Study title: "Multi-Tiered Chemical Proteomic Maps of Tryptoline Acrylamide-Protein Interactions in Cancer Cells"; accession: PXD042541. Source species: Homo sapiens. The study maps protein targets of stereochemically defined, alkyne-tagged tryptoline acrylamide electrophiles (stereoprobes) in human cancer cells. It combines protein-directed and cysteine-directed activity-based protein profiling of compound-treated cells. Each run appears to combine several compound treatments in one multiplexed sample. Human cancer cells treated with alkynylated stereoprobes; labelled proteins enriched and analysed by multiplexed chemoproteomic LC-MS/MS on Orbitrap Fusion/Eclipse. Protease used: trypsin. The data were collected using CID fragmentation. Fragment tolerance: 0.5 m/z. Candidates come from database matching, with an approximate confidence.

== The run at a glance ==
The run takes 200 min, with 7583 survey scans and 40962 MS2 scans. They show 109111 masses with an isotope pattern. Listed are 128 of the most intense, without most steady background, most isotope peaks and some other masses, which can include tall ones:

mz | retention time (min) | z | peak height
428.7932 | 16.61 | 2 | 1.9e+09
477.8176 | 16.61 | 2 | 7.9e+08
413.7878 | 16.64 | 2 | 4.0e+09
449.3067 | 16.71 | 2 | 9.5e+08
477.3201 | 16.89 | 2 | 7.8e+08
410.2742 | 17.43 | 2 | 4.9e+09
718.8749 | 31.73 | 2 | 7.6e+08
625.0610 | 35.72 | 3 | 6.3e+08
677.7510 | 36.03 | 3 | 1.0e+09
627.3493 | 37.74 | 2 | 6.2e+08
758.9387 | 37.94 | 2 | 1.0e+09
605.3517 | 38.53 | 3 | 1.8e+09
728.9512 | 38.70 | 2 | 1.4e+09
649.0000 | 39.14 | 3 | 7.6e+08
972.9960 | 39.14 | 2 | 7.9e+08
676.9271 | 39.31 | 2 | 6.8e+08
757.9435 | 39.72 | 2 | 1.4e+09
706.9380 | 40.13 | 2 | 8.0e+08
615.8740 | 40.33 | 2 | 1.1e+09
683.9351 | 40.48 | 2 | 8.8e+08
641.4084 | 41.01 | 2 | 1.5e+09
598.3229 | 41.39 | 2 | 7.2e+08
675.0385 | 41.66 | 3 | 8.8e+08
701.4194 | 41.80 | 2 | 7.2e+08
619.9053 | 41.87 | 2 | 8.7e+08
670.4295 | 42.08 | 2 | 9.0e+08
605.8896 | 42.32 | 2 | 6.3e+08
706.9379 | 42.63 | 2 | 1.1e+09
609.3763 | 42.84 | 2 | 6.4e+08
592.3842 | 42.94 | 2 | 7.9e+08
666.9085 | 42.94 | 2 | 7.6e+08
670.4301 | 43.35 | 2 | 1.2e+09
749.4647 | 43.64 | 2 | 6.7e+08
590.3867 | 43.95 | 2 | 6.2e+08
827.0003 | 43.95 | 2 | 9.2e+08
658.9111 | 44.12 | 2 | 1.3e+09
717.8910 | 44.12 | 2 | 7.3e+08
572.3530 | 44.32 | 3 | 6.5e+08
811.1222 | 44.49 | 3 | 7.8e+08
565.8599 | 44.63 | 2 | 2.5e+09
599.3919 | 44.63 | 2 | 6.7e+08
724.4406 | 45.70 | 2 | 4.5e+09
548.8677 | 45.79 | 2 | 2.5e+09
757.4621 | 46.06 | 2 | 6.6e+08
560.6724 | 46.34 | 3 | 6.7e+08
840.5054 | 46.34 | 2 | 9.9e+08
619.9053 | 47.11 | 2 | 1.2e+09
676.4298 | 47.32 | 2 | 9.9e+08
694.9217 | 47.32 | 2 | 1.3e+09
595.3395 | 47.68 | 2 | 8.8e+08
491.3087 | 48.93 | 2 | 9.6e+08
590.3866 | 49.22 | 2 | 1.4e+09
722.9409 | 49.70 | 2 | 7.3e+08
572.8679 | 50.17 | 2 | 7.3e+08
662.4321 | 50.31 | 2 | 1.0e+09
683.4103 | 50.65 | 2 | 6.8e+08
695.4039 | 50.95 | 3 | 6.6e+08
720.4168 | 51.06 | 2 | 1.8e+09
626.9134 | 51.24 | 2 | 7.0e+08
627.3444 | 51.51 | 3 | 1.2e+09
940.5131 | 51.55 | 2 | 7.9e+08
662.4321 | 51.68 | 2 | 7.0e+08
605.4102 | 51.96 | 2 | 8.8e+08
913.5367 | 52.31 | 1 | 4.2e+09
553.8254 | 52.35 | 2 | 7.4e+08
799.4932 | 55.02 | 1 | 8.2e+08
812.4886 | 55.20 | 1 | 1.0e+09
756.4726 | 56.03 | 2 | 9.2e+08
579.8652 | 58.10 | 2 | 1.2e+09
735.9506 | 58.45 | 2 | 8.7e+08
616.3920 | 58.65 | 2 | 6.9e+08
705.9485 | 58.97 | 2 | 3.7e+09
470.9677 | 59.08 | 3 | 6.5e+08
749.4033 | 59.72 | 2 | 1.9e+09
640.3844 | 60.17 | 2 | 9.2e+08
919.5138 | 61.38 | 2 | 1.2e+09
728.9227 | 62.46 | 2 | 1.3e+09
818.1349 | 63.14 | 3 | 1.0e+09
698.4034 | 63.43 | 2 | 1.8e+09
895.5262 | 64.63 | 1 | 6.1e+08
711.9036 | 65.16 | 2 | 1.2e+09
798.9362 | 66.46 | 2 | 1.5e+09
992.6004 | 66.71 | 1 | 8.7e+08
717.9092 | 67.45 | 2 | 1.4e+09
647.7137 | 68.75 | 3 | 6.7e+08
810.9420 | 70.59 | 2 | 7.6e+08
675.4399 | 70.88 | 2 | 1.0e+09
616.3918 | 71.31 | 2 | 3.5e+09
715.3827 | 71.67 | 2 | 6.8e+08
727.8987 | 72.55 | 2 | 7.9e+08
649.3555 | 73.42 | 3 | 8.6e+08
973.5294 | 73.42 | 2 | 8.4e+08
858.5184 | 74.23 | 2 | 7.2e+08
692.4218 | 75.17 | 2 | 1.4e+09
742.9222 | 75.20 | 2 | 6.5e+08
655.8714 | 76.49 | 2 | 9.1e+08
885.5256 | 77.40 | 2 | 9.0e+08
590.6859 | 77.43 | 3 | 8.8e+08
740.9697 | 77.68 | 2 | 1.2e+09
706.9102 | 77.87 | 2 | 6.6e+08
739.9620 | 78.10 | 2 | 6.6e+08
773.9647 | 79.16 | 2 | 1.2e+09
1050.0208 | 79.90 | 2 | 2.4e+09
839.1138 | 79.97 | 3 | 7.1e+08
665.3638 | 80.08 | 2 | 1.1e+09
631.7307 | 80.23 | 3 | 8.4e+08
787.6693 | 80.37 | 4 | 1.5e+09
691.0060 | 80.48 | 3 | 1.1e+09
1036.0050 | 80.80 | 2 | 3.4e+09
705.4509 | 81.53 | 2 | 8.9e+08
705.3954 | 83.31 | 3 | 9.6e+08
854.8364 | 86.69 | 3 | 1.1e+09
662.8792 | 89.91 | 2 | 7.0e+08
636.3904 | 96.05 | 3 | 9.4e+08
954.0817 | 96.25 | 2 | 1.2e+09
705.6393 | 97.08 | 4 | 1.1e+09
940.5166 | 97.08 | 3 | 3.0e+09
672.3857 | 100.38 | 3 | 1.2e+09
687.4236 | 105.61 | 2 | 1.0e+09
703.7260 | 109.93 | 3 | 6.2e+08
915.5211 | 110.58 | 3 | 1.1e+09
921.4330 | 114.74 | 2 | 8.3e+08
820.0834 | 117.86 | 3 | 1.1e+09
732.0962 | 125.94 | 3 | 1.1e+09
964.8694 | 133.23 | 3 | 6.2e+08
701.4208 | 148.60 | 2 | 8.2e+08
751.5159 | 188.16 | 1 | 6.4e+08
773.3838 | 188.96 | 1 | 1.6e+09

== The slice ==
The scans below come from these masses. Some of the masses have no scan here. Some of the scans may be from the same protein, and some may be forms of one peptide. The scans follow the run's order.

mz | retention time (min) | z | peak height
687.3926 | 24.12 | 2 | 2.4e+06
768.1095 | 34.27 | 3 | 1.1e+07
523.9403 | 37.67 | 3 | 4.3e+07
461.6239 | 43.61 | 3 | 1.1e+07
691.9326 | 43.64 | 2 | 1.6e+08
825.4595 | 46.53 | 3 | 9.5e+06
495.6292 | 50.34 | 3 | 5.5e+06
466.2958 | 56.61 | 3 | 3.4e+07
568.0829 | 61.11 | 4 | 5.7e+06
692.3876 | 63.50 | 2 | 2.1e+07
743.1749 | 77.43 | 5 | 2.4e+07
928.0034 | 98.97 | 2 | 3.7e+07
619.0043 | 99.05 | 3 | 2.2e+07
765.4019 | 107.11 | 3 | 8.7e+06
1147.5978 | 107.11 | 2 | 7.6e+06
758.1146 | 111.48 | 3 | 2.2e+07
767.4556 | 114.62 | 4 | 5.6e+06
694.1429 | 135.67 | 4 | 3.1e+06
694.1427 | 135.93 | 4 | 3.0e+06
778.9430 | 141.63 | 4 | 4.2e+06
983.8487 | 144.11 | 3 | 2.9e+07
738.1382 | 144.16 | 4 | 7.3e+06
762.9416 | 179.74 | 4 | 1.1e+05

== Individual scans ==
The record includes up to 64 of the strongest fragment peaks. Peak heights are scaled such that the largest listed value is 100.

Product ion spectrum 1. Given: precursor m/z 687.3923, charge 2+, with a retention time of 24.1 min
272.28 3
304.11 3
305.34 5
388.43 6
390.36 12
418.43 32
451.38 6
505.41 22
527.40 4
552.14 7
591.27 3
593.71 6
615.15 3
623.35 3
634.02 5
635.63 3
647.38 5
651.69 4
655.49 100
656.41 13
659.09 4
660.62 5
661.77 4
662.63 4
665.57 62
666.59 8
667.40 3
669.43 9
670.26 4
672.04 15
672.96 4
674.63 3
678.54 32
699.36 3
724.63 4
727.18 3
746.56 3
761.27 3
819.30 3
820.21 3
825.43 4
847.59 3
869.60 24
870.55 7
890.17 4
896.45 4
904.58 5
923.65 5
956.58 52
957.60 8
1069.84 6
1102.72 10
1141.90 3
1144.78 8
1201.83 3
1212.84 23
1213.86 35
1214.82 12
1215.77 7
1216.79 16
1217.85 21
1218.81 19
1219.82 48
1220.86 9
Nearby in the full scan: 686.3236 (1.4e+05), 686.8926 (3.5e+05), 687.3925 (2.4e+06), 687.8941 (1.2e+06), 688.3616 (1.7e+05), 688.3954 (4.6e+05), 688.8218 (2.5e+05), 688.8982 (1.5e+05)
Top candidate: [TMTpro]-LSPSGTGPTPR (0.98)
From: Kelch domain-containing protein 4 (KLHDC4, Q8TBB5)
What each peak is:
272.28 3 y2
304.11 3 unknown
305.34 5 unknown
388.43 6 unknown
390.36 12 a1
418.43 32 b1
451.38 6 unknown
505.41 22 b2
527.40 4 y5
552.14 7 unknown
591.27 3 unknown
593.71 6 unknown
615.15 3 unknown
623.35 3 unknown
634.02 5 unknown
635.63 3 unknown
647.38 5 unknown
651.69 4 unknown
655.49 100 unknown
656.41 13 unknown
659.09 4 unknown
660.62 5 unknown
661.77 4 unknown
662.63 4 unknown
665.57 62 unknown
666.59 8 unknown
667.40 3 unknown
669.43 9 unknown
670.26 4 unknown
672.04 15 unknown
672.96 4 unknown
674.63 3 unknown
678.54 32 parent-H2O++
699.36 3 unknown
724.63 4 unknown
727.18 3 unknown
746.56 3 b5
761.27 3 unknown
819.30 3 unknown
820.21 3 unknown
825.43 4 unknown
847.59 3 b6
869.60 24 y9
870.55 7 y9 13C
890.17 4 unknown
896.45 4 unknown
904.58 5 b7
923.65 5 unknown
956.58 52 y10
957.60 8 y10 13C
1069.84 6 unknown
1102.72 10 b9
1141.90 3 unknown
1144.78 8 unknown
1201.83 3 unknown
1212.84 23 unknown
1213.86 35 unknown
1214.82 12 unknown
1215.77 7 unknown
1216.79 16 unknown
1217.85 21 unknown
1218.81 19 unknown
1219.82 48 unknown
1220.86 9 unknown

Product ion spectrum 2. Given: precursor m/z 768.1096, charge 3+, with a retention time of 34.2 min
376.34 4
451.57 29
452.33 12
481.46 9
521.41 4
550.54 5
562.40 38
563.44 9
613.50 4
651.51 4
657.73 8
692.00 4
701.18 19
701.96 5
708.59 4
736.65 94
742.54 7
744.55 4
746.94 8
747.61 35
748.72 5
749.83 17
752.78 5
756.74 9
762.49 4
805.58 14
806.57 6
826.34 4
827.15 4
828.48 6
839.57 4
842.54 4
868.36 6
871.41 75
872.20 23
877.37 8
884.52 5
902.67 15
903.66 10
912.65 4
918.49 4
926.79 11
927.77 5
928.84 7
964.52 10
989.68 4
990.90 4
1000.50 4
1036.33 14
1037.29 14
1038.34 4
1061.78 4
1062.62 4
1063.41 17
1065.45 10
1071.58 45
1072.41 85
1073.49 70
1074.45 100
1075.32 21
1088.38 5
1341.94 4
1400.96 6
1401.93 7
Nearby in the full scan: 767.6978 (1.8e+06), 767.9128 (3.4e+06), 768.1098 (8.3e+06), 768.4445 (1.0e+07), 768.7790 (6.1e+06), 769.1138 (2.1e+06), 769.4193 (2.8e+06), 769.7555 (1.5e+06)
Top candidate: [TMTpro]-AADGGERPLAASPPGTVK[TMTpro] (0.99)
From: Protein Wiz (WIZ, O95785)
What each peak is:
376.34 4 b1
451.57 29 unknown
452.33 12 unknown
481.46 9 b7++
521.41 4 unknown
550.54 5 y2
562.40 38 b3
563.44 9 b3 13C
613.50 4 unknown
651.51 4 y3
657.73 8 unknown
692.00 4 b12-H2O++
701.18 19 b12++
701.96 5 unknown
708.59 4 y4
736.65 94 unknown
742.54 7 unknown
744.55 4 unknown
746.94 8 unknown
747.61 35 unknown
748.72 5 unknown
749.83 17 y12++ or b13++
752.78 5 unknown
756.74 9 unknown
762.49 4 unknown
805.58 14 y5
806.57 6 y5 13C
826.34 4 unknown
827.15 4 unknown
828.48 6 unknown
839.57 4 unknown
842.54 4 y14++
868.36 6 unknown
871.41 75 y15++
872.20 23 unknown
877.37 8 b16++
884.52 5 unknown
902.67 15 y6
903.66 10 y6 13C
912.65 4 unknown
918.49 4 unknown
926.79 11 b17++
927.77 5 unknown
928.84 7 y16++
964.52 10 y17++
989.68 4 y7
990.90 4 unknown
1000.50 4 unknown
1036.33 14 unknown
1037.29 14 unknown
1038.34 4 unknown
1061.78 4 unknown
1062.62 4 unknown
1063.41 17 unknown
1065.45 10 unknown
1071.58 45 unknown
1072.41 85 unknown
1073.49 70 unknown
1074.45 100 unknown
1075.32 21 unknown
1088.38 5 unknown
1341.94 4 y11
1400.96 6 b12
1401.93 7 unknown

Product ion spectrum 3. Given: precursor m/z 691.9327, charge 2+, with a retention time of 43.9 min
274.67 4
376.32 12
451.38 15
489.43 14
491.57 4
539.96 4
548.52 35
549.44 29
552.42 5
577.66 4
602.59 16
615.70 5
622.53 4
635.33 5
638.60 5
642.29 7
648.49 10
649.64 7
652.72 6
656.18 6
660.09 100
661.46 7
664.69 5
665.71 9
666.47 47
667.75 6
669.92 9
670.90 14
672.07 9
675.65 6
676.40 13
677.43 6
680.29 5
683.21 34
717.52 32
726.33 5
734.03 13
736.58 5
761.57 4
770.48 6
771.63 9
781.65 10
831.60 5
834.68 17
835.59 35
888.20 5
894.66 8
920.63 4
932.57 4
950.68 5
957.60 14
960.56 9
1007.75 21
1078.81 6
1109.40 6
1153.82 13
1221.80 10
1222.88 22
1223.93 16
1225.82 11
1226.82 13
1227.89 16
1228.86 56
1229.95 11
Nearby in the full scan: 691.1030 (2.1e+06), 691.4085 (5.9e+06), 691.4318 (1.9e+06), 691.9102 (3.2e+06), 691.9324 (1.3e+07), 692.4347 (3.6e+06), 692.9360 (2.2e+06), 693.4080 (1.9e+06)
Top candidate: [TMTpro]-ALLDNTK[TMTpro] (0.99)
From: Stalled ribosome sensor GCN1 (GCN1, Q92616)
What each peak is:
274.67 4 unknown
376.32 12 b1
451.38 15 y1
489.43 14 b2
491.57 4 unknown
539.96 4 unknown
548.52 35 unknown
549.44 29 unknown
552.42 5 y2
577.66 4 unknown
602.59 16 b3
615.70 5 unknown
622.53 4 unknown
635.33 5 unknown
638.60 5 unknown
642.29 7 unknown
648.49 10 y3-H2O
649.64 7 unknown
652.72 6 unknown
656.18 6 unknown
660.09 100 unknown
661.46 7 unknown
664.69 5 unknown
665.71 9 unknown
666.47 47 y3
667.75 6 unknown
669.92 9 unknown
670.90 14 unknown
672.07 9 unknown
675.65 6 unknown
676.40 13 unknown
677.43 6 unknown
680.29 5 unknown
683.21 34 parent-H2O++
717.52 32 b4
726.33 5 unknown
734.03 13 unknown
736.58 5 unknown
761.57 4 unknown
770.48 6 unknown
771.63 9 unknown
781.65 10 y4
831.60 5 b5
834.68 17 unknown
835.59 35 unknown
888.20 5 unknown
894.66 8 y5
920.63 4 unknown
932.57 4 b6
950.68 5 unknown
957.60 14 unknown
960.56 9 unknown
1007.75 21 y6
1078.81 6 unknown
1109.40 6 unknown
1153.82 13 unknown
1221.80 10 unknown
1222.88 22 unknown
1223.93 16 unknown
1225.82 11 unknown
1226.82 13 unknown
1227.89 16 unknown
1228.86 56 unknown
1229.95 11 unknown

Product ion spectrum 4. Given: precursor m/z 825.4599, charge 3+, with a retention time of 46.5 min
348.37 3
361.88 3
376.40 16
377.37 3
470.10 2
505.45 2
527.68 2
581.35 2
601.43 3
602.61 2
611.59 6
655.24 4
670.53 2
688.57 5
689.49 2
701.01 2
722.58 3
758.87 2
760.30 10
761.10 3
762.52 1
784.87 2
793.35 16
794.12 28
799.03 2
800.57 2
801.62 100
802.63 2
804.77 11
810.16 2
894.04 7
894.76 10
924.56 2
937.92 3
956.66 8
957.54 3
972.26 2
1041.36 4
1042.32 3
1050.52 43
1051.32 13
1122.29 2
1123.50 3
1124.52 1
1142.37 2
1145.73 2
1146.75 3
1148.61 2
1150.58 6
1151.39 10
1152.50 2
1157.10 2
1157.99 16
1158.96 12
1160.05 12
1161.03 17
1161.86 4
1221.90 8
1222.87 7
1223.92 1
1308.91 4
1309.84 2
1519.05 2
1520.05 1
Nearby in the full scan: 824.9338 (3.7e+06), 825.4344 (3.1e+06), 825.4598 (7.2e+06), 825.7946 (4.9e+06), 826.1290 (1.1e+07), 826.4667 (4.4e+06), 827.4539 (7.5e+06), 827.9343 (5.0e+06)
Top candidate: [TMTpro]-APGASPGNPLSPSLSDK[TMTpro]DR (0.99)
From: Retinoic acid-induced protein 1 (RAI1, Q7Z5J4)
What each peak is:
348.37 3 a1
361.88 3 y3++
376.40 16 b1
377.37 3 b1 13C
470.10 2 unknown
505.45 2 unknown
527.68 2 unknown
581.35 2 unknown
601.43 3 b4
602.61 2 unknown
611.59 6 y8++
655.24 4 y9++
670.53 2 unknown
688.57 5 b5
689.49 2 b5 13C
701.01 2 unknown
722.58 3 y3
758.87 2 unknown
760.30 10 y11++
761.10 3 unknown
762.52 1 unknown
784.87 2 unknown
793.35 16 unknown
794.12 28 unknown
799.03 2 unknown
800.57 2 unknown
801.62 100 unknown
802.63 2 unknown
804.77 11 unknown
810.16 2 unknown
894.04 7 y14++
894.76 10 unknown
924.56 2 unknown
937.92 3 y15++
956.66 8 b8
957.54 3 b8 13C
972.26 2 unknown
1041.36 4 y18-H2O++
1042.32 3 unknown
1050.52 43 y18++
1051.32 13 unknown
1122.29 2 unknown
1123.50 3 unknown
1124.52 1 unknown
1142.37 2 unknown
1145.73 2 unknown
1146.75 3 unknown
1148.61 2 unknown
1150.58 6 unknown
1151.39 10 unknown
1152.50 2 unknown
1157.10 2 unknown
1157.99 16 unknown
1158.96 12 unknown
1160.05 12 unknown
1161.03 17 unknown
1161.86 4 unknown
1221.90 8 y8
1222.87 7 y8 13C
1223.92 1 unknown
1308.91 4 y9
1309.84 2 y9 13C
1519.05 2 y11
1520.05 1 y11 13C

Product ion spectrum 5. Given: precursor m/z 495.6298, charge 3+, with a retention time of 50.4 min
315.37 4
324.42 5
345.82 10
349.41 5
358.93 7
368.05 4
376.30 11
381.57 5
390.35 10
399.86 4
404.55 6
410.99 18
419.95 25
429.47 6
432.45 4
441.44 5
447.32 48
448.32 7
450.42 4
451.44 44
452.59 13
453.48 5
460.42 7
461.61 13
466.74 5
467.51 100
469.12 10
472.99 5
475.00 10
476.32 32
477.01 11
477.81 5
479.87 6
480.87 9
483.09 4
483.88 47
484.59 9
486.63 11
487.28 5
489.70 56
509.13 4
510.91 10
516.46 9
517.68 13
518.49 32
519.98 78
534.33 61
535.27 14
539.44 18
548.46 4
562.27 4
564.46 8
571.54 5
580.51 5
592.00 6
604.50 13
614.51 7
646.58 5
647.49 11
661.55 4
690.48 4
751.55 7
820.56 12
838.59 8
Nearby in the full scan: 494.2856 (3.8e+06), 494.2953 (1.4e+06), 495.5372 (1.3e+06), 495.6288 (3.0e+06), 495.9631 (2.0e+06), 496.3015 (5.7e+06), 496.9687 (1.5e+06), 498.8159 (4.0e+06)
Top candidate: no reliable match

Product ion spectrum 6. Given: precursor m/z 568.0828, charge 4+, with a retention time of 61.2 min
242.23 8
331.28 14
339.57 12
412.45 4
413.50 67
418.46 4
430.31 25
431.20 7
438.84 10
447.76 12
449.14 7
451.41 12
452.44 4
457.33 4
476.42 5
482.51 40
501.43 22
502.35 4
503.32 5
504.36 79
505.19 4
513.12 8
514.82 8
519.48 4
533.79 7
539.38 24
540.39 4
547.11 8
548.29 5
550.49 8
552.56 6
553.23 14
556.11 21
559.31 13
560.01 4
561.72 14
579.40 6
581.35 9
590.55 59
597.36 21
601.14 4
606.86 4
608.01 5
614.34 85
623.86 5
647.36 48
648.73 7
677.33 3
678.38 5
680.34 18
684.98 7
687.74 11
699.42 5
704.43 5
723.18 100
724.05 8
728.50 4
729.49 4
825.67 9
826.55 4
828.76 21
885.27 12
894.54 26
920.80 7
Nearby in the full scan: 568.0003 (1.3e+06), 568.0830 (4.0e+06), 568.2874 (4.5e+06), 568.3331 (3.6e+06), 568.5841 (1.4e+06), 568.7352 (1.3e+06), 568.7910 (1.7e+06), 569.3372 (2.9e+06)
Top candidate: DSDK[TMTpro]RPSLGLAPGGLAVVGR (0.99)
From: Protein Wiz (WIZ, O95785)
What each peak is:
242.23 8 unknown
331.28 14 y3
339.57 12 unknown
412.45 4 unknown
413.50 67 y9++
418.46 4 unknown
430.31 25 y4
431.20 7 y4 13C
438.84 10 unknown
447.76 12 unknown
449.14 7 unknown
451.41 12 unknown
452.44 4 unknown
457.33 4 unknown
476.42 5 unknown
482.51 40 b11+++
501.43 22 y5
502.35 4 unknown
503.32 5 unknown
504.36 79 unknown
505.19 4 unknown
513.12 8 unknown
514.82 8 unknown
519.48 4 unknown
533.79 7 unknown
539.38 24 unknown
540.39 4 unknown
547.11 8 unknown
548.29 5 unknown
550.49 8 unknown
552.56 6 unknown
553.23 14 unknown
556.11 21 unknown
559.31 13 unknown
560.01 4 unknown
561.72 14 unknown
579.40 6 unknown
581.35 9 unknown
590.55 59 y13++
597.36 21 y6-NH3
601.14 4 unknown
606.86 4 unknown
608.01 5 unknown
614.34 85 y6
623.86 5 unknown
647.36 48 b17+++
648.73 7 unknown
677.33 3 unknown
678.38 5 unknown
680.34 18 b18+++
684.98 7 unknown
687.74 11 b10++
699.42 5 unknown
704.43 5 unknown
723.18 100 b11++
724.05 8 unknown
728.50 4 y8
729.49 4 unknown
825.67 9 y9
826.55 4 y9 13C
828.76 21 b14++
885.27 12 b15++
894.54 26 unknown
920.80 7 b16++

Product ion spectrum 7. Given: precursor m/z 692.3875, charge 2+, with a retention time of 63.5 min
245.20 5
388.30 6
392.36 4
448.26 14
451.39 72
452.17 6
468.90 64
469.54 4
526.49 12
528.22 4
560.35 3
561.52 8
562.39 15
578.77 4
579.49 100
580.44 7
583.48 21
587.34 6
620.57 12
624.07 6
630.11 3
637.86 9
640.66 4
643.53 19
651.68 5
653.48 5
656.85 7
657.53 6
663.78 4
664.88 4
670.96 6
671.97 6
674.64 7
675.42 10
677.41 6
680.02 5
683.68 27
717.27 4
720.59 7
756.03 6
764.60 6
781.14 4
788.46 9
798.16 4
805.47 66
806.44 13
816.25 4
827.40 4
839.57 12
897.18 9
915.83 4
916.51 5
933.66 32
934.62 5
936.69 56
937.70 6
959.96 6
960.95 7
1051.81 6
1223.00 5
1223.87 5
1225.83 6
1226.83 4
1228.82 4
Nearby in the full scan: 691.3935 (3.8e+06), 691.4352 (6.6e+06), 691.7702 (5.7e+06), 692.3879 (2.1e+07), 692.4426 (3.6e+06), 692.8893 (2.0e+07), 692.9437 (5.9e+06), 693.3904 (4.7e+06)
Top candidate: AFNDPFIQK[TMTpro] (0.99)
From: Heat shock protein 105 kDa (HSPH1, Q92598)
What each peak is:
245.20 5 unknown
388.30 6 unknown
392.36 4 unknown
448.26 14 b4
451.39 72 y1
452.17 6 unknown
468.90 64 y5++
469.54 4 unknown
526.49 12 y6++
528.22 4 b5-NH3
560.35 3 unknown
561.52 8 y2-H2O
562.39 15 y2-NH3
578.77 4 unknown
579.49 100 y2
580.44 7 y2 13C
583.48 21 y7++
587.34 6 unknown
620.57 12 unknown
624.07 6 unknown
630.11 3 unknown
637.86 9 unknown
640.66 4 unknown
643.53 19 unknown
651.68 5 unknown
653.48 5 unknown
656.85 7 unknown
657.53 6 unknown
663.78 4 unknown
664.88 4 unknown
670.96 6 unknown
671.97 6 unknown
674.64 7 unknown
675.42 10 b6-NH3 or y3-NH3
677.41 6 unknown
680.02 5 unknown
683.68 27 parent-H2O++
717.27 4 unknown
720.59 7 unknown
756.03 6 unknown
764.60 6 unknown
781.14 4 unknown
788.46 9 b7-NH3
798.16 4 unknown
805.47 66 b7
806.44 13 b7 13C
816.25 4 unknown
827.40 4 unknown
839.57 12 y4
897.18 9 unknown
915.83 4 unknown
916.51 5 b8-NH3
933.66 32 b8
934.62 5 b8 13C
936.69 56 y5
937.70 6 y5 13C
959.96 6 unknown
960.95 7 unknown
1051.81 6 y6
1223.00 5 unknown
1223.87 5 unknown
1225.83 6 unknown
1226.83 4 unknown
1228.82 4 unknown

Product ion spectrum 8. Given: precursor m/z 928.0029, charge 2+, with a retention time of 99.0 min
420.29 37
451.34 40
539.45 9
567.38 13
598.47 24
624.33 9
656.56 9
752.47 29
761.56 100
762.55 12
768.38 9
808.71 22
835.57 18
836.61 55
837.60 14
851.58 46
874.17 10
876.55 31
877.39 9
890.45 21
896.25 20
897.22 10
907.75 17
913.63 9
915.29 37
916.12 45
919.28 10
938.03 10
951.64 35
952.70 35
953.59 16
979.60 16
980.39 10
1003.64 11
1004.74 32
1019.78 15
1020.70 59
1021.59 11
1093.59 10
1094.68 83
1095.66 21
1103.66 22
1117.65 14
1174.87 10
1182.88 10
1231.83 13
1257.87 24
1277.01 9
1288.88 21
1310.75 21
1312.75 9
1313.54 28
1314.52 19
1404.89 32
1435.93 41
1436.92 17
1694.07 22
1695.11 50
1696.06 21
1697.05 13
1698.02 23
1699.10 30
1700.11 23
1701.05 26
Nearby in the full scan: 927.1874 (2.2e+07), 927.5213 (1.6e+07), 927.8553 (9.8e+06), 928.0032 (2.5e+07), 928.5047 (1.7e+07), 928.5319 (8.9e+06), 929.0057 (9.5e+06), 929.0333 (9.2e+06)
Top candidate: [TMTpro]-DFGGAVQDYFK[TMTpro] (0.99)
From: tRNA (guanine(6)-N(2))-methyltransferase THUMP3 (THUMPD3, Q9BV44)
What each peak is:
420.29 37 b1
451.34 40 y1
539.45 9 a2
567.38 13 b2
598.47 24 y2
624.33 9 b3
656.56 9 unknown
752.47 29 b5
761.56 100 y3
762.55 12 y3 13C
768.38 9 unknown
808.71 22 unknown
835.57 18 unknown
836.61 55 unknown
837.60 14 unknown
851.58 46 b6
874.17 10 unknown
876.55 31 y4
877.39 9 y4 13C
890.45 21 unknown
896.25 20 unknown
897.22 10 unknown
907.75 17 unknown
913.63 9 unknown
915.29 37 unknown
916.12 45 unknown
919.28 10 parent-H2O++
938.03 10 unknown
951.64 35 unknown
952.70 35 unknown
953.59 16 unknown
979.60 16 b7
980.39 10 unknown
1003.64 11 unknown
1004.74 32 y5
1019.78 15 unknown
1020.70 59 unknown
1021.59 11 unknown
1093.59 10 unknown
1094.68 83 b8
1095.66 21 b8 13C
1103.66 22 y6
1117.65 14 unknown
1174.87 10 y7
1182.88 10 unknown
1231.83 13 y8
1257.87 24 unknown
1277.01 9 unknown
1288.88 21 y9
1310.75 21 unknown
1312.75 9 unknown
1313.54 28 unknown
1314.52 19 unknown
1404.89 32 b10
1435.93 41 y10
1436.92 17 y10 13C
1694.07 22 unknown
1695.11 50 unknown
1696.06 21 unknown
1697.05 13 unknown
1698.02 23 unknown
1699.10 30 unknown
1700.11 23 unknown
1701.05 26 unknown

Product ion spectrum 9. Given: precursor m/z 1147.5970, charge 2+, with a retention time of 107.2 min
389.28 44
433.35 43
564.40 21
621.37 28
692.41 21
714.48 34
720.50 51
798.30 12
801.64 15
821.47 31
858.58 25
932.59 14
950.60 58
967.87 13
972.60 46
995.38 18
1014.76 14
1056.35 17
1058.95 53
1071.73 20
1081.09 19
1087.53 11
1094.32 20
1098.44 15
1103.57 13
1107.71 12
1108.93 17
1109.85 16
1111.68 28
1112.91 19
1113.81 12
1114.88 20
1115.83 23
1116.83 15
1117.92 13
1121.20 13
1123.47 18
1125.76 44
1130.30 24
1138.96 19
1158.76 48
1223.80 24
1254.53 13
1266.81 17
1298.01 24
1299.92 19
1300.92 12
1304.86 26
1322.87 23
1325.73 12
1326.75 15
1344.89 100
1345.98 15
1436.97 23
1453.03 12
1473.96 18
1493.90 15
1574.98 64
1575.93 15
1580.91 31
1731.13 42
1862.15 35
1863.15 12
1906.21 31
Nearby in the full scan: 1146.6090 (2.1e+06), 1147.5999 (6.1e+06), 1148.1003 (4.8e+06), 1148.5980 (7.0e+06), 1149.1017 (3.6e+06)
Top candidate: [TMTpro]-QMGVTEWSVNGSPIDTLR (0.99)
From: Protein Wiz (WIZ, O95785)
What each peak is:
389.28 44 y3
433.35 43 b1
564.40 21 b2
621.37 28 b3
692.41 21 a4
714.48 34 y6
720.50 51 b4
798.30 12 unknown
801.64 15 y7
821.47 31 b5
858.58 25 y8
932.59 14 b6-H2O
950.60 58 b6
967.87 13 unknown
972.60 46 y9
995.38 18 unknown
1014.76 14 unknown
1056.35 17 unknown
1058.95 53 unknown
1071.73 20 y10
1081.09 19 unknown
1087.53 11 unknown
1094.32 20 unknown
1098.44 15 unknown
1103.57 13 unknown
1107.71 12 unknown
1108.93 17 unknown
1109.85 16 unknown
1111.68 28 unknown
1112.91 19 unknown
1113.81 12 unknown
1114.88 20 unknown
1115.83 23 unknown
1116.83 15 unknown
1117.92 13 unknown
1121.20 13 unknown
1123.47 18 unknown
1125.76 44 unknown
1130.30 24 unknown
1138.96 19 parent-H2O++
1158.76 48 y11
1223.80 24 b8
1254.53 13 unknown
1266.81 17 unknown
1298.01 24 unknown
1299.92 19 unknown
1300.92 12 unknown
1304.86 26 b9-H2O
1322.87 23 b9
1325.73 12 unknown
1326.75 15 y12-H2O
1344.89 100 y12
1345.98 15 y12 13C
1436.97 23 b10
1453.03 12 unknown
1473.96 18 y13
1493.90 15 b11
1574.98 64 y14
1575.93 15 y14 13C
1580.91 31 b12
1731.13 42 y16
1862.15 35 y17
1863.15 12 y17 13C
1906.21 31 b15

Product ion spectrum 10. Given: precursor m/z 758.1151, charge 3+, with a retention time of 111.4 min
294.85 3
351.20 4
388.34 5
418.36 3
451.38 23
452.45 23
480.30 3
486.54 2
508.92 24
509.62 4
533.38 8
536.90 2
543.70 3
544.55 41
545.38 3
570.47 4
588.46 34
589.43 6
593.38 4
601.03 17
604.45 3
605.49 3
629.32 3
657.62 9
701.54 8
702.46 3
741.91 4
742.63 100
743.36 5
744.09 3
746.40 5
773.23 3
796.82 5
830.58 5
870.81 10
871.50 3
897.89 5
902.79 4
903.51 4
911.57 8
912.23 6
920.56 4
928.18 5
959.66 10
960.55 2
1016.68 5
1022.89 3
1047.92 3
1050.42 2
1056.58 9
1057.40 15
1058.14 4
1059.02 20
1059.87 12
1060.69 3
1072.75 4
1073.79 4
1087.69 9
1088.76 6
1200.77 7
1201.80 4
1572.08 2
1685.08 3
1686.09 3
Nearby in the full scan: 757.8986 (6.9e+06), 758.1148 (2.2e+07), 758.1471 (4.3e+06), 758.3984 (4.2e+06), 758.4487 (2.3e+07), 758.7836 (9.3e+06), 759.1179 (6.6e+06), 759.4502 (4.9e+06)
Top candidate: [TMTpro]-LDAGNQLALIEELHK[TMTpro] (0.99)
From: Stalled ribosome sensor GCN1 (GCN1, Q92616)
What each peak is:
294.85 3 y2++
351.20 4 unknown
388.34 5 unknown
418.36 3 b1
451.38 23 y1
452.45 23 unknown
480.30 3 y5++
486.54 2 unknown
508.92 24 b7++
509.62 4 unknown
533.38 8 b2
536.90 2 y6++
543.70 3 unknown
544.55 41 b8++
545.38 3 unknown
570.47 4 y2-H2O
588.46 34 y2
589.43 6 y2 13C
593.38 4 y7++
601.03 17 b9++
604.45 3 b3
605.49 3 unknown
629.32 3 unknown
657.62 9 b10++
701.54 8 y3
702.46 3 y3 13C
741.91 4 unknown
742.63 100 unknown
743.36 5 unknown
744.09 3 unknown
746.40 5 unknown
773.23 3 unknown
796.82 5 unknown
830.58 5 y4
870.81 10 y13++
871.50 3 unknown
897.89 5 unknown
902.79 4 unknown
903.51 4 b6
911.57 8 b14++
912.23 6 unknown
920.56 4 unknown
928.18 5 y14++
959.66 10 y5
960.55 2 y5 13C
1016.68 5 b7
1022.89 3 unknown
1047.92 3 unknown
1050.42 2 unknown
1056.58 9 unknown
1057.40 15 unknown
1058.14 4 unknown
1059.02 20 unknown
1059.87 12 unknown
1060.69 3 unknown
1072.75 4 y6
1073.79 4 unknown
1087.69 9 b8
1088.76 6 b8 13C
1200.77 7 b9
1201.80 4 b9 13C
1572.08 2 b12
1685.08 3 b13
1686.09 3 b13 13C

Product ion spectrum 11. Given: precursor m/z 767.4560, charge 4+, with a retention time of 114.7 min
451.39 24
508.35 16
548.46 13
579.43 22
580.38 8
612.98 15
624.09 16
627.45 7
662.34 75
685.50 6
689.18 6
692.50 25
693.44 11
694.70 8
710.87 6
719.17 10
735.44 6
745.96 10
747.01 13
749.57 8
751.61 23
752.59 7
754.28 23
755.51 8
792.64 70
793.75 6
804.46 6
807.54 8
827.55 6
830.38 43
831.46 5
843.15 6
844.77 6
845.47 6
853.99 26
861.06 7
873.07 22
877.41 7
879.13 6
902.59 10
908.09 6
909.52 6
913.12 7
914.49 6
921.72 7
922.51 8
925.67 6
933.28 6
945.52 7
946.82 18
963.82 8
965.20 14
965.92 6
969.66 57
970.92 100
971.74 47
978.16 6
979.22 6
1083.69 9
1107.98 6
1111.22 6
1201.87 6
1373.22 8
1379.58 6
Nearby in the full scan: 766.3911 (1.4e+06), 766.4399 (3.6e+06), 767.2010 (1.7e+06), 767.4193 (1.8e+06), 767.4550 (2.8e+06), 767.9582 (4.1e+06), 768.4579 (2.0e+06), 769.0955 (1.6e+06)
Top candidate: [TMTpro]-QTK[TMTpro]EEVLK[TMTpro]DFEDLAGK[TMTpro] (0.99)
From: tRNA (guanine(6)-N(2))-methyltransferase THUMP3 (THUMPD3, Q9BV44)
What each peak is:
451.39 24 y1
508.35 16 y2
548.46 13 b4++
579.43 22 y3
580.38 8 y3 13C
612.98 15 b5++
624.09 16 b8+++
627.45 7 unknown
662.34 75 b9+++ or b6++
685.50 6 unknown
689.18 6 unknown
692.50 25 y4
693.44 11 y4 13C
694.70 8 unknown
710.87 6 unknown
719.17 10 b7++
735.44 6 unknown
745.96 10 unknown
747.01 13 unknown
749.57 8 unknown
751.61 23 unknown
752.59 7 unknown
754.28 23 b11+++
755.51 8 unknown
792.64 70 b12+++
793.75 6 unknown
804.46 6 unknown
807.54 8 y5
827.55 6 unknown
830.38 43 b13+++
831.46 5 unknown
843.15 6 unknown
844.77 6 unknown
845.47 6 unknown
853.99 26 b14+++
861.06 7 unknown
873.07 22 unknown
877.41 7 unknown
879.13 6 unknown
902.59 10 unknown
908.09 6 unknown
909.52 6 unknown
913.12 7 y11-H2O++
914.49 6 unknown
921.72 7 unknown
922.51 8 unknown
925.67 6 unknown
933.28 6 unknown
945.52 7 unknown
946.82 18 unknown
963.82 8 unknown
965.20 14 unknown
965.92 6 unknown
969.66 57 unknown
970.92 100 unknown
971.74 47 unknown
978.16 6 unknown
979.22 6 unknown
1083.69 9 y7
1107.98 6 unknown
1111.22 6 unknown
1201.87 6 unknown
1373.22 8 unknown
1379.58 6 unknown

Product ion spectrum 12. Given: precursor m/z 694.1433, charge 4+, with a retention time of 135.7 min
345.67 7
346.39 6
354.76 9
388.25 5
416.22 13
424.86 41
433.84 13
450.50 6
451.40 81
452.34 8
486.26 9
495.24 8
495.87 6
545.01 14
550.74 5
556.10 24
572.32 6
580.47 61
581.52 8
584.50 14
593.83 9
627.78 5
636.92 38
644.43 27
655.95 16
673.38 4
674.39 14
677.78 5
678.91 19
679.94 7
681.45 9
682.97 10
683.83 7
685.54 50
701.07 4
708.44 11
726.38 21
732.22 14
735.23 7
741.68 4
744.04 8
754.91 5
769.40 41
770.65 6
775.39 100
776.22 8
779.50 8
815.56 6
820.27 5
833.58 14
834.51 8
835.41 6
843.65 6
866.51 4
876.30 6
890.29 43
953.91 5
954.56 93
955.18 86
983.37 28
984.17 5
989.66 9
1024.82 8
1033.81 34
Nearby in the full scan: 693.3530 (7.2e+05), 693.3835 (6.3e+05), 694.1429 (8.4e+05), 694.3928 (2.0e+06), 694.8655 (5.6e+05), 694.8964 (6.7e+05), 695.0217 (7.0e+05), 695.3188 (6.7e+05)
Top candidate: [TMTpro]-QNLDTIVQAIQHIEGTQEK[TMTpro] (0.99)
From: Transcription factor AP-4 (TFAP4, Q01664)
What each peak is:
345.67 7 unknown
346.39 6 unknown
354.76 9 y3++
388.25 5 unknown
416.22 13 unknown
424.86 41 unknown
433.84 13 y5++
450.50 6 unknown
451.40 81 y1
452.34 8 y1 13C
486.26 9 unknown
495.24 8 unknown
495.87 6 unknown
545.01 14 b7++
550.74 5 unknown
556.10 24 unknown
572.32 6 unknown
580.47 61 y2
581.52 8 y2 13C
584.50 14 unknown
593.83 9 unknown
627.78 5 unknown
636.92 38 unknown
644.43 27 b9++
655.95 16 unknown
673.38 4 unknown
674.39 14 unknown
677.78 5 unknown
678.91 19 unknown
679.94 7 unknown
681.45 9 unknown
682.97 10 unknown
683.83 7 unknown
685.54 50 unknown
701.07 4 b10++
708.44 11 y3
726.38 21 unknown
732.22 14 unknown
735.23 7 unknown
741.68 4 unknown
744.04 8 y10++
754.91 5 unknown
769.40 41 unknown
770.65 6 unknown
775.39 100 b4
776.22 8 b4 13C
779.50 8 y11++
815.56 6 unknown
820.27 5 unknown
833.58 14 b12++
834.51 8 unknown
835.41 6 unknown
843.65 6 y12++
866.51 4 y5
876.30 6 unknown
890.29 43 b13++
953.91 5 unknown
954.56 93 b14++
955.18 86 unknown
983.37 28 b15++
984.17 5 unknown
989.66 9 b6
1024.82 8 b16-H2O++
1033.81 34 b16++

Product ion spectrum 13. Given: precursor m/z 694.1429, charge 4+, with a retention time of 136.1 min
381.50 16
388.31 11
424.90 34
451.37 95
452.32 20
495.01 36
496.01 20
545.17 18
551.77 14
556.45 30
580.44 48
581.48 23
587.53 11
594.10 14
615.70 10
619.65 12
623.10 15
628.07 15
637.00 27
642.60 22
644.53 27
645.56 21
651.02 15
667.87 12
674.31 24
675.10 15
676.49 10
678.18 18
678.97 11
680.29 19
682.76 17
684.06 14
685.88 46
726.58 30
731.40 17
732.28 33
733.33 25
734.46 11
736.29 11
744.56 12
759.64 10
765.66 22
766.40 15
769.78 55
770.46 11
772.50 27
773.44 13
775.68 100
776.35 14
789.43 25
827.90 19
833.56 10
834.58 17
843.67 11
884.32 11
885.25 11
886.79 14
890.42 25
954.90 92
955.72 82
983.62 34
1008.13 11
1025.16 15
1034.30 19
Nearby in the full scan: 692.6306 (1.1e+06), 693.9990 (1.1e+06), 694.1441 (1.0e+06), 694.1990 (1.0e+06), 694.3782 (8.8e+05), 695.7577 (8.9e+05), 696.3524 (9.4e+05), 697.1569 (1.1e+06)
Same precursor as scan 12 and at about the same time. Recurring here: scan 12's b4, b9++, b12++, b13++, b14++, y1, y2 and y12++.
Top candidate: [TMTpro]-QNLDTIVQAIQHIEGTQEK[TMTpro] (0.98)
From: Transcription factor AP-4 (TFAP4, Q01664)
What each peak is:
381.50 16 unknown
388.31 11 unknown
424.90 34 unknown
451.37 95 y1
452.32 20 y1 13C
495.01 36 unknown
496.01 20 unknown
545.17 18 unknown
551.77 14 unknown
556.45 30 unknown
580.44 48 y2
581.48 23 y2 13C
587.53 11 unknown
594.10 14 unknown
615.70 10 unknown
619.65 12 unknown
623.10 15 unknown
628.07 15 unknown
637.00 27 unknown
642.60 22 unknown
644.53 27 b9++
645.56 21 unknown
651.02 15 unknown
667.87 12 unknown
674.31 24 unknown
675.10 15 unknown
676.49 10 unknown
678.18 18 unknown
678.97 11 unknown
680.29 19 unknown
682.76 17 unknown
684.06 14 unknown
685.88 46 unknown
726.58 30 unknown
731.40 17 unknown
732.28 33 unknown
733.33 25 unknown
734.46 11 unknown
736.29 11 unknown
744.56 12 unknown
759.64 10 unknown
765.66 22 unknown
766.40 15 unknown
769.78 55 unknown
770.46 11 unknown
772.50 27 unknown
773.44 13 unknown
775.68 100 b4
776.35 14 unknown
789.43 25 unknown
827.90 19 unknown
833.56 10 b12++
834.58 17 unknown
843.67 11 y12++
884.32 11 unknown
885.25 11 unknown
886.79 14 unknown
890.42 25 b13++
954.90 92 b14++
955.72 82 unknown
983.62 34 unknown
1008.13 11 unknown
1025.16 15 unknown
1034.30 19 unknown

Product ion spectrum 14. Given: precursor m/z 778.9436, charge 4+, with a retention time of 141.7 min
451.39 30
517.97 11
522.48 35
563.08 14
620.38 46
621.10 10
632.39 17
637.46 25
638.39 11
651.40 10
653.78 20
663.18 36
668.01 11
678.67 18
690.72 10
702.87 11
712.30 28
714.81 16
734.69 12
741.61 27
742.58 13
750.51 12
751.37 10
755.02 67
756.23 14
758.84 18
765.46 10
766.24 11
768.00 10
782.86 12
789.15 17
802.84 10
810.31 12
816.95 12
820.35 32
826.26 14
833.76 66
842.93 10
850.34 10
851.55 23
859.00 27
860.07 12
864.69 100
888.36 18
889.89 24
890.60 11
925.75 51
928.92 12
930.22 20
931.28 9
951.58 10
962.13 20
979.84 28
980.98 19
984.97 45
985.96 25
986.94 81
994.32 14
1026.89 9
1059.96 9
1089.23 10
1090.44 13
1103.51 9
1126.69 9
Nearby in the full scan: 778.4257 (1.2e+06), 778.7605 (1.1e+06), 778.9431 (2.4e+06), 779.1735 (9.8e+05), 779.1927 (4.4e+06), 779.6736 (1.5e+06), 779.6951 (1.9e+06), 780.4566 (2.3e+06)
Top candidate: [TMTpro]-K[TMTpro]EEEDLEALIAHFQTLDAK[TMTpro] (0.99)
From: Kelch domain-containing protein 4 (KLHDC4, Q8TBB5)
What each peak is:
451.39 30 y1
517.97 11 unknown
522.48 35 y2
563.08 14 b4++
620.38 46 b5++ or y3-NH3
621.10 10 unknown
632.39 17 unknown
637.46 25 y3
638.39 11 y3 13C
651.40 10 unknown
653.78 20 unknown
663.18 36 b12+++
668.01 11 y9++
678.67 18 unknown
690.72 10 unknown
702.87 11 unknown
712.30 28 unknown
714.81 16 unknown
734.69 12 unknown
741.61 27 b7++
742.58 13 unknown
750.51 12 y4
751.37 10 unknown
755.02 67 b14+++
756.23 14 unknown
758.84 18 unknown
765.46 10 unknown
766.24 11 unknown
768.00 10 unknown
782.86 12 unknown
789.15 17 unknown
802.84 10 unknown
810.31 12 unknown
816.95 12 unknown
820.35 32 unknown
826.26 14 unknown
833.76 66 b9++
842.93 10 unknown
850.34 10 unknown
851.55 23 y5
859.00 27 unknown
860.07 12 unknown
864.69 100 b17+++
888.36 18 unknown
889.89 24 unknown
890.60 11 unknown
925.75 51 b11++
928.92 12 unknown
930.22 20 unknown
931.28 9 unknown
951.58 10 unknown
962.13 20 unknown
979.84 28 unknown
980.98 19 unknown
984.97 45 unknown
985.96 25 unknown
986.94 81 unknown
994.32 14 b12++
1026.89 9 unknown
1059.96 9 unknown
1089.23 10 unknown
1090.44 13 unknown
1103.51 9 unknown
1126.69 9 y7

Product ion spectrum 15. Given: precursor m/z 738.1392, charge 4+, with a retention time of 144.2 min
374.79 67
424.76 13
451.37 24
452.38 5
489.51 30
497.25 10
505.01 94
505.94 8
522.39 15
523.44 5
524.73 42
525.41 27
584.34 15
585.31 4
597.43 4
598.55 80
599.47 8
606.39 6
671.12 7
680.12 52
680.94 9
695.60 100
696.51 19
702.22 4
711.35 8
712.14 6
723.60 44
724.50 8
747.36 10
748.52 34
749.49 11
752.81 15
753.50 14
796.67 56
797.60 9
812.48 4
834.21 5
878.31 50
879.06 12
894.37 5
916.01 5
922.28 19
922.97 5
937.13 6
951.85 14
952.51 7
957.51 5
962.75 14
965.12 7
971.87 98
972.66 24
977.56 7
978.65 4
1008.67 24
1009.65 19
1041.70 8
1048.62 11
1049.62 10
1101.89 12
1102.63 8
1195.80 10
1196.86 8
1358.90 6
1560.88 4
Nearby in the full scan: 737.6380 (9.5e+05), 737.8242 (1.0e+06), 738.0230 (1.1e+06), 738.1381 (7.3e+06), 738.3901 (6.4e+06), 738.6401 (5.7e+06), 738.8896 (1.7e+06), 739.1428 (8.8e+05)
Top candidate: [TMTpro]-GPFELEAFYSDPQGVPYPEAK[TMTpro] (0.99)
From: Heat shock protein 105 kDa (HSPH1, Q92598)
What each peak is:
374.79 67 y4++
424.76 13 b5++
451.37 24 y1
452.38 5 y1 13C
489.51 30 b6++
497.25 10 unknown
505.01 94 y6++
505.94 8 unknown
522.39 15 y2
523.44 5 y2 13C
524.73 42 unknown
525.41 27 unknown
584.34 15 unknown
585.31 4 unknown
597.43 4 unknown
598.55 80 b8++
599.47 8 unknown
606.39 6 b3
671.12 7 unknown
680.12 52 b9++
680.94 9 unknown
695.60 100 y10++
696.51 19 unknown
702.22 4 unknown
711.35 8 unknown
712.14 6 unknown
723.60 44 b10++
724.50 8 unknown
747.36 10 unknown
748.52 34 y4
749.49 11 y4 13C
752.81 15 y11++
753.50 14 unknown
796.67 56 y12++
797.60 9 unknown
812.48 4 unknown
834.21 5 unknown
878.31 50 y13++
879.06 12 unknown
894.37 5 unknown
916.01 5 unknown
922.28 19 b14++
922.97 5 unknown
937.13 6 unknown
951.85 14 y14++
952.51 7 unknown
957.51 5 unknown
962.75 14 b15-H2O++
965.12 7 unknown
971.87 98 b15++
972.66 24 unknown
977.56 7 b6
978.65 4 b6 13C
1008.67 24 y6
1009.65 19 y6 13C
1041.70 8 unknown
1048.62 11 b7
1049.62 10 unknown
1101.89 12 b17++
1102.63 8 unknown
1195.80 10 b8
1196.86 8 b8 13C
1358.90 6 b9
1560.88 4 b11

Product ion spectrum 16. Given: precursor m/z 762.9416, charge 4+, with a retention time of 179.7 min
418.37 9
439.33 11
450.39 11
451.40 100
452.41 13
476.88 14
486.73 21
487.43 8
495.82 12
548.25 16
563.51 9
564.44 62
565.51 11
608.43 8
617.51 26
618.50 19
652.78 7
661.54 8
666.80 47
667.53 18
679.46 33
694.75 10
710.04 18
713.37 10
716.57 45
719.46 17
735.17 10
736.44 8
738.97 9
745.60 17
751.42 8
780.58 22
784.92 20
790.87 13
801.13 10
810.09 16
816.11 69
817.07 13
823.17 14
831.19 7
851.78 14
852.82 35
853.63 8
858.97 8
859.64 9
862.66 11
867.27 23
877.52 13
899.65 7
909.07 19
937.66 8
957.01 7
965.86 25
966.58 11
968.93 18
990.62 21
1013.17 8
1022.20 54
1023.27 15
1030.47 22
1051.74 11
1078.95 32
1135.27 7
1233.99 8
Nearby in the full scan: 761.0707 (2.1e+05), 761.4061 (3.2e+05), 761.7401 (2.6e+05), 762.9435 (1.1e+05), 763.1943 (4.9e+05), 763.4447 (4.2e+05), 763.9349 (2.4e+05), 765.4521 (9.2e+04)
Top candidate: [TMTpro]-LNEDTIQDVVQAADLLLLTDLK[TMTpro] (0.99)
From: Gigaxonin (GAN, Q9H2C0)
What each peak is:
418.37 9 b1
439.33 11 unknown
450.39 11 unknown
451.40 100 y1
452.41 13 y1 13C
476.88 14 unknown
486.73 21 unknown
487.43 8 unknown
495.82 12 unknown
548.25 16 unknown
563.51 9 unknown
564.44 62 y2
565.51 11 y2 13C
608.43 8 unknown
617.51 26 unknown
618.50 19 unknown
652.78 7 unknown
661.54 8 b3 or y3-H2O
666.80 47 unknown
667.53 18 unknown
679.46 33 y3
694.75 10 unknown
710.04 18 y10++
713.37 10 unknown
716.57 45 b10++
719.46 17 unknown
735.17 10 unknown
736.44 8 unknown
738.97 9 unknown
745.60 17 y11++
751.42 8 unknown
780.58 22 y4
784.92 20 unknown
790.87 13 unknown
801.13 10 unknown
810.09 16 unknown
816.11 69 b12++
817.07 13 unknown
823.17 14 unknown
831.19 7 unknown
851.78 14 b13++
852.82 35 unknown
853.63 8 unknown
858.97 8 unknown
859.64 9 unknown
862.66 11 unknown
867.27 23 unknown
877.52 13 b5
899.65 7 y14-H2O++
909.07 19 unknown
937.66 8 unknown
957.01 7 unknown
965.86 25 unknown
966.58 11 unknown
968.93 18 unknown
990.62 21 b6
1013.17 8 b16-H2O++
1022.20 54 b16++
1023.27 15 unknown
1030.47 22 y16++
1051.74 11 unknown
1078.95 32 b17++
1135.27 7 b18++
1233.99 8 unknown

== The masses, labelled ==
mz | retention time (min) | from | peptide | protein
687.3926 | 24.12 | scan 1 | [TMTpro]-LSPSGTGPTPR | KLHDC4
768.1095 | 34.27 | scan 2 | [TMTpro]-AADGGERPLAASPPGTVK[TMTpro] | WIZ
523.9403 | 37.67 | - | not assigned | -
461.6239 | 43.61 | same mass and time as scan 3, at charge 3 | [TMTpro]-ALLDNTK[TMTpro] | GCN1
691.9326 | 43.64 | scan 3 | [TMTpro]-ALLDNTK[TMTpro] | GCN1
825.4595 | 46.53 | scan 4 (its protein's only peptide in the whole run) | [TMTpro]-APGASPGNPLSPSLSDK[TMTpro]DR | RAI1 (rests on one peptide)
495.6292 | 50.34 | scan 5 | not assigned | -
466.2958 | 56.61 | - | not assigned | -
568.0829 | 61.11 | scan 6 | DSDK[TMTpro]RPSLGLAPGGLAVVGR | WIZ
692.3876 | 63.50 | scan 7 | AFNDPFIQK[TMTpro] | HSPH1
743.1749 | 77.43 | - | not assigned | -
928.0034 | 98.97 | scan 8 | [TMTpro]-DFGGAVQDYFK[TMTpro] | THUMPD3
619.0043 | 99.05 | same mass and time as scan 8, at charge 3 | [TMTpro]-DFGGAVQDYFK[TMTpro] | THUMPD3
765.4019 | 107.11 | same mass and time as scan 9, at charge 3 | [TMTpro]-QMGVTEWSVNGSPIDTLR | WIZ
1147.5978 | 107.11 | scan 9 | [TMTpro]-QMGVTEWSVNGSPIDTLR | WIZ
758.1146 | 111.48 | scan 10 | [TMTpro]-LDAGNQLALIEELHK[TMTpro] | GCN1
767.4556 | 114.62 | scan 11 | [TMTpro]-QTK[TMTpro]EEVLK[TMTpro]DFEDLAGK[TMTpro] | THUMPD3
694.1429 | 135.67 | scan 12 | [TMTpro]-QNLDTIVQAIQHIEGTQEK[TMTpro] | TFAP4
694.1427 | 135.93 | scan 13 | [TMTpro]-QNLDTIVQAIQHIEGTQEK[TMTpro] | TFAP4
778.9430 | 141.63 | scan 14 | [TMTpro]-K[TMTpro]EEEDLEALIAHFQTLDAK[TMTpro] | KLHDC4
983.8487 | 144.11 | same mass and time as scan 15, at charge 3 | [TMTpro]-GPFELEAFYSDPQGVPYPEAK[TMTpro] | HSPH1
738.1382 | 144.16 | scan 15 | [TMTpro]-GPFELEAFYSDPQGVPYPEAK[TMTpro] | HSPH1
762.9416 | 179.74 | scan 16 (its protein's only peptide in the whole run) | [TMTpro]-LNEDTIQDVVQAADLLLLTDLK[TMTpro] | GAN (rests on one peptide)

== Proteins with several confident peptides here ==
- Scans 1 and 14: 2 peptides of Kelch domain-containing protein 4 (KLHDC4, Q8TBB5). These scans cover residues 31-49 and 221-231 of its 520 residues.
- Scans 2, 6 and 9: 3 peptides of Protein Wiz (WIZ, O95785). These scans cover residues 1252-1269, 1474-1493 and 1506-1523 of its 1651 residues.
- Scans 3 and 10: 2 peptides of Stalled ribosome sensor GCN1 (GCN1, Q92616). These scans cover residues 2223-2237 and 2596-2602 of its 2671 residues.
- Scans 7 and 15: 2 peptides of Heat shock protein 105 kDa (HSPH1, Q92598). These scans cover residues 74-82 and 438-458 of its 858 residues.
- Scans 8 and 11: 2 peptides of tRNA (guanine(6)-N(2))-methyltransferase THUMP3 (THUMPD3, Q9BV44). These scans cover residues 108-123 and 248-258 of its 507 residues.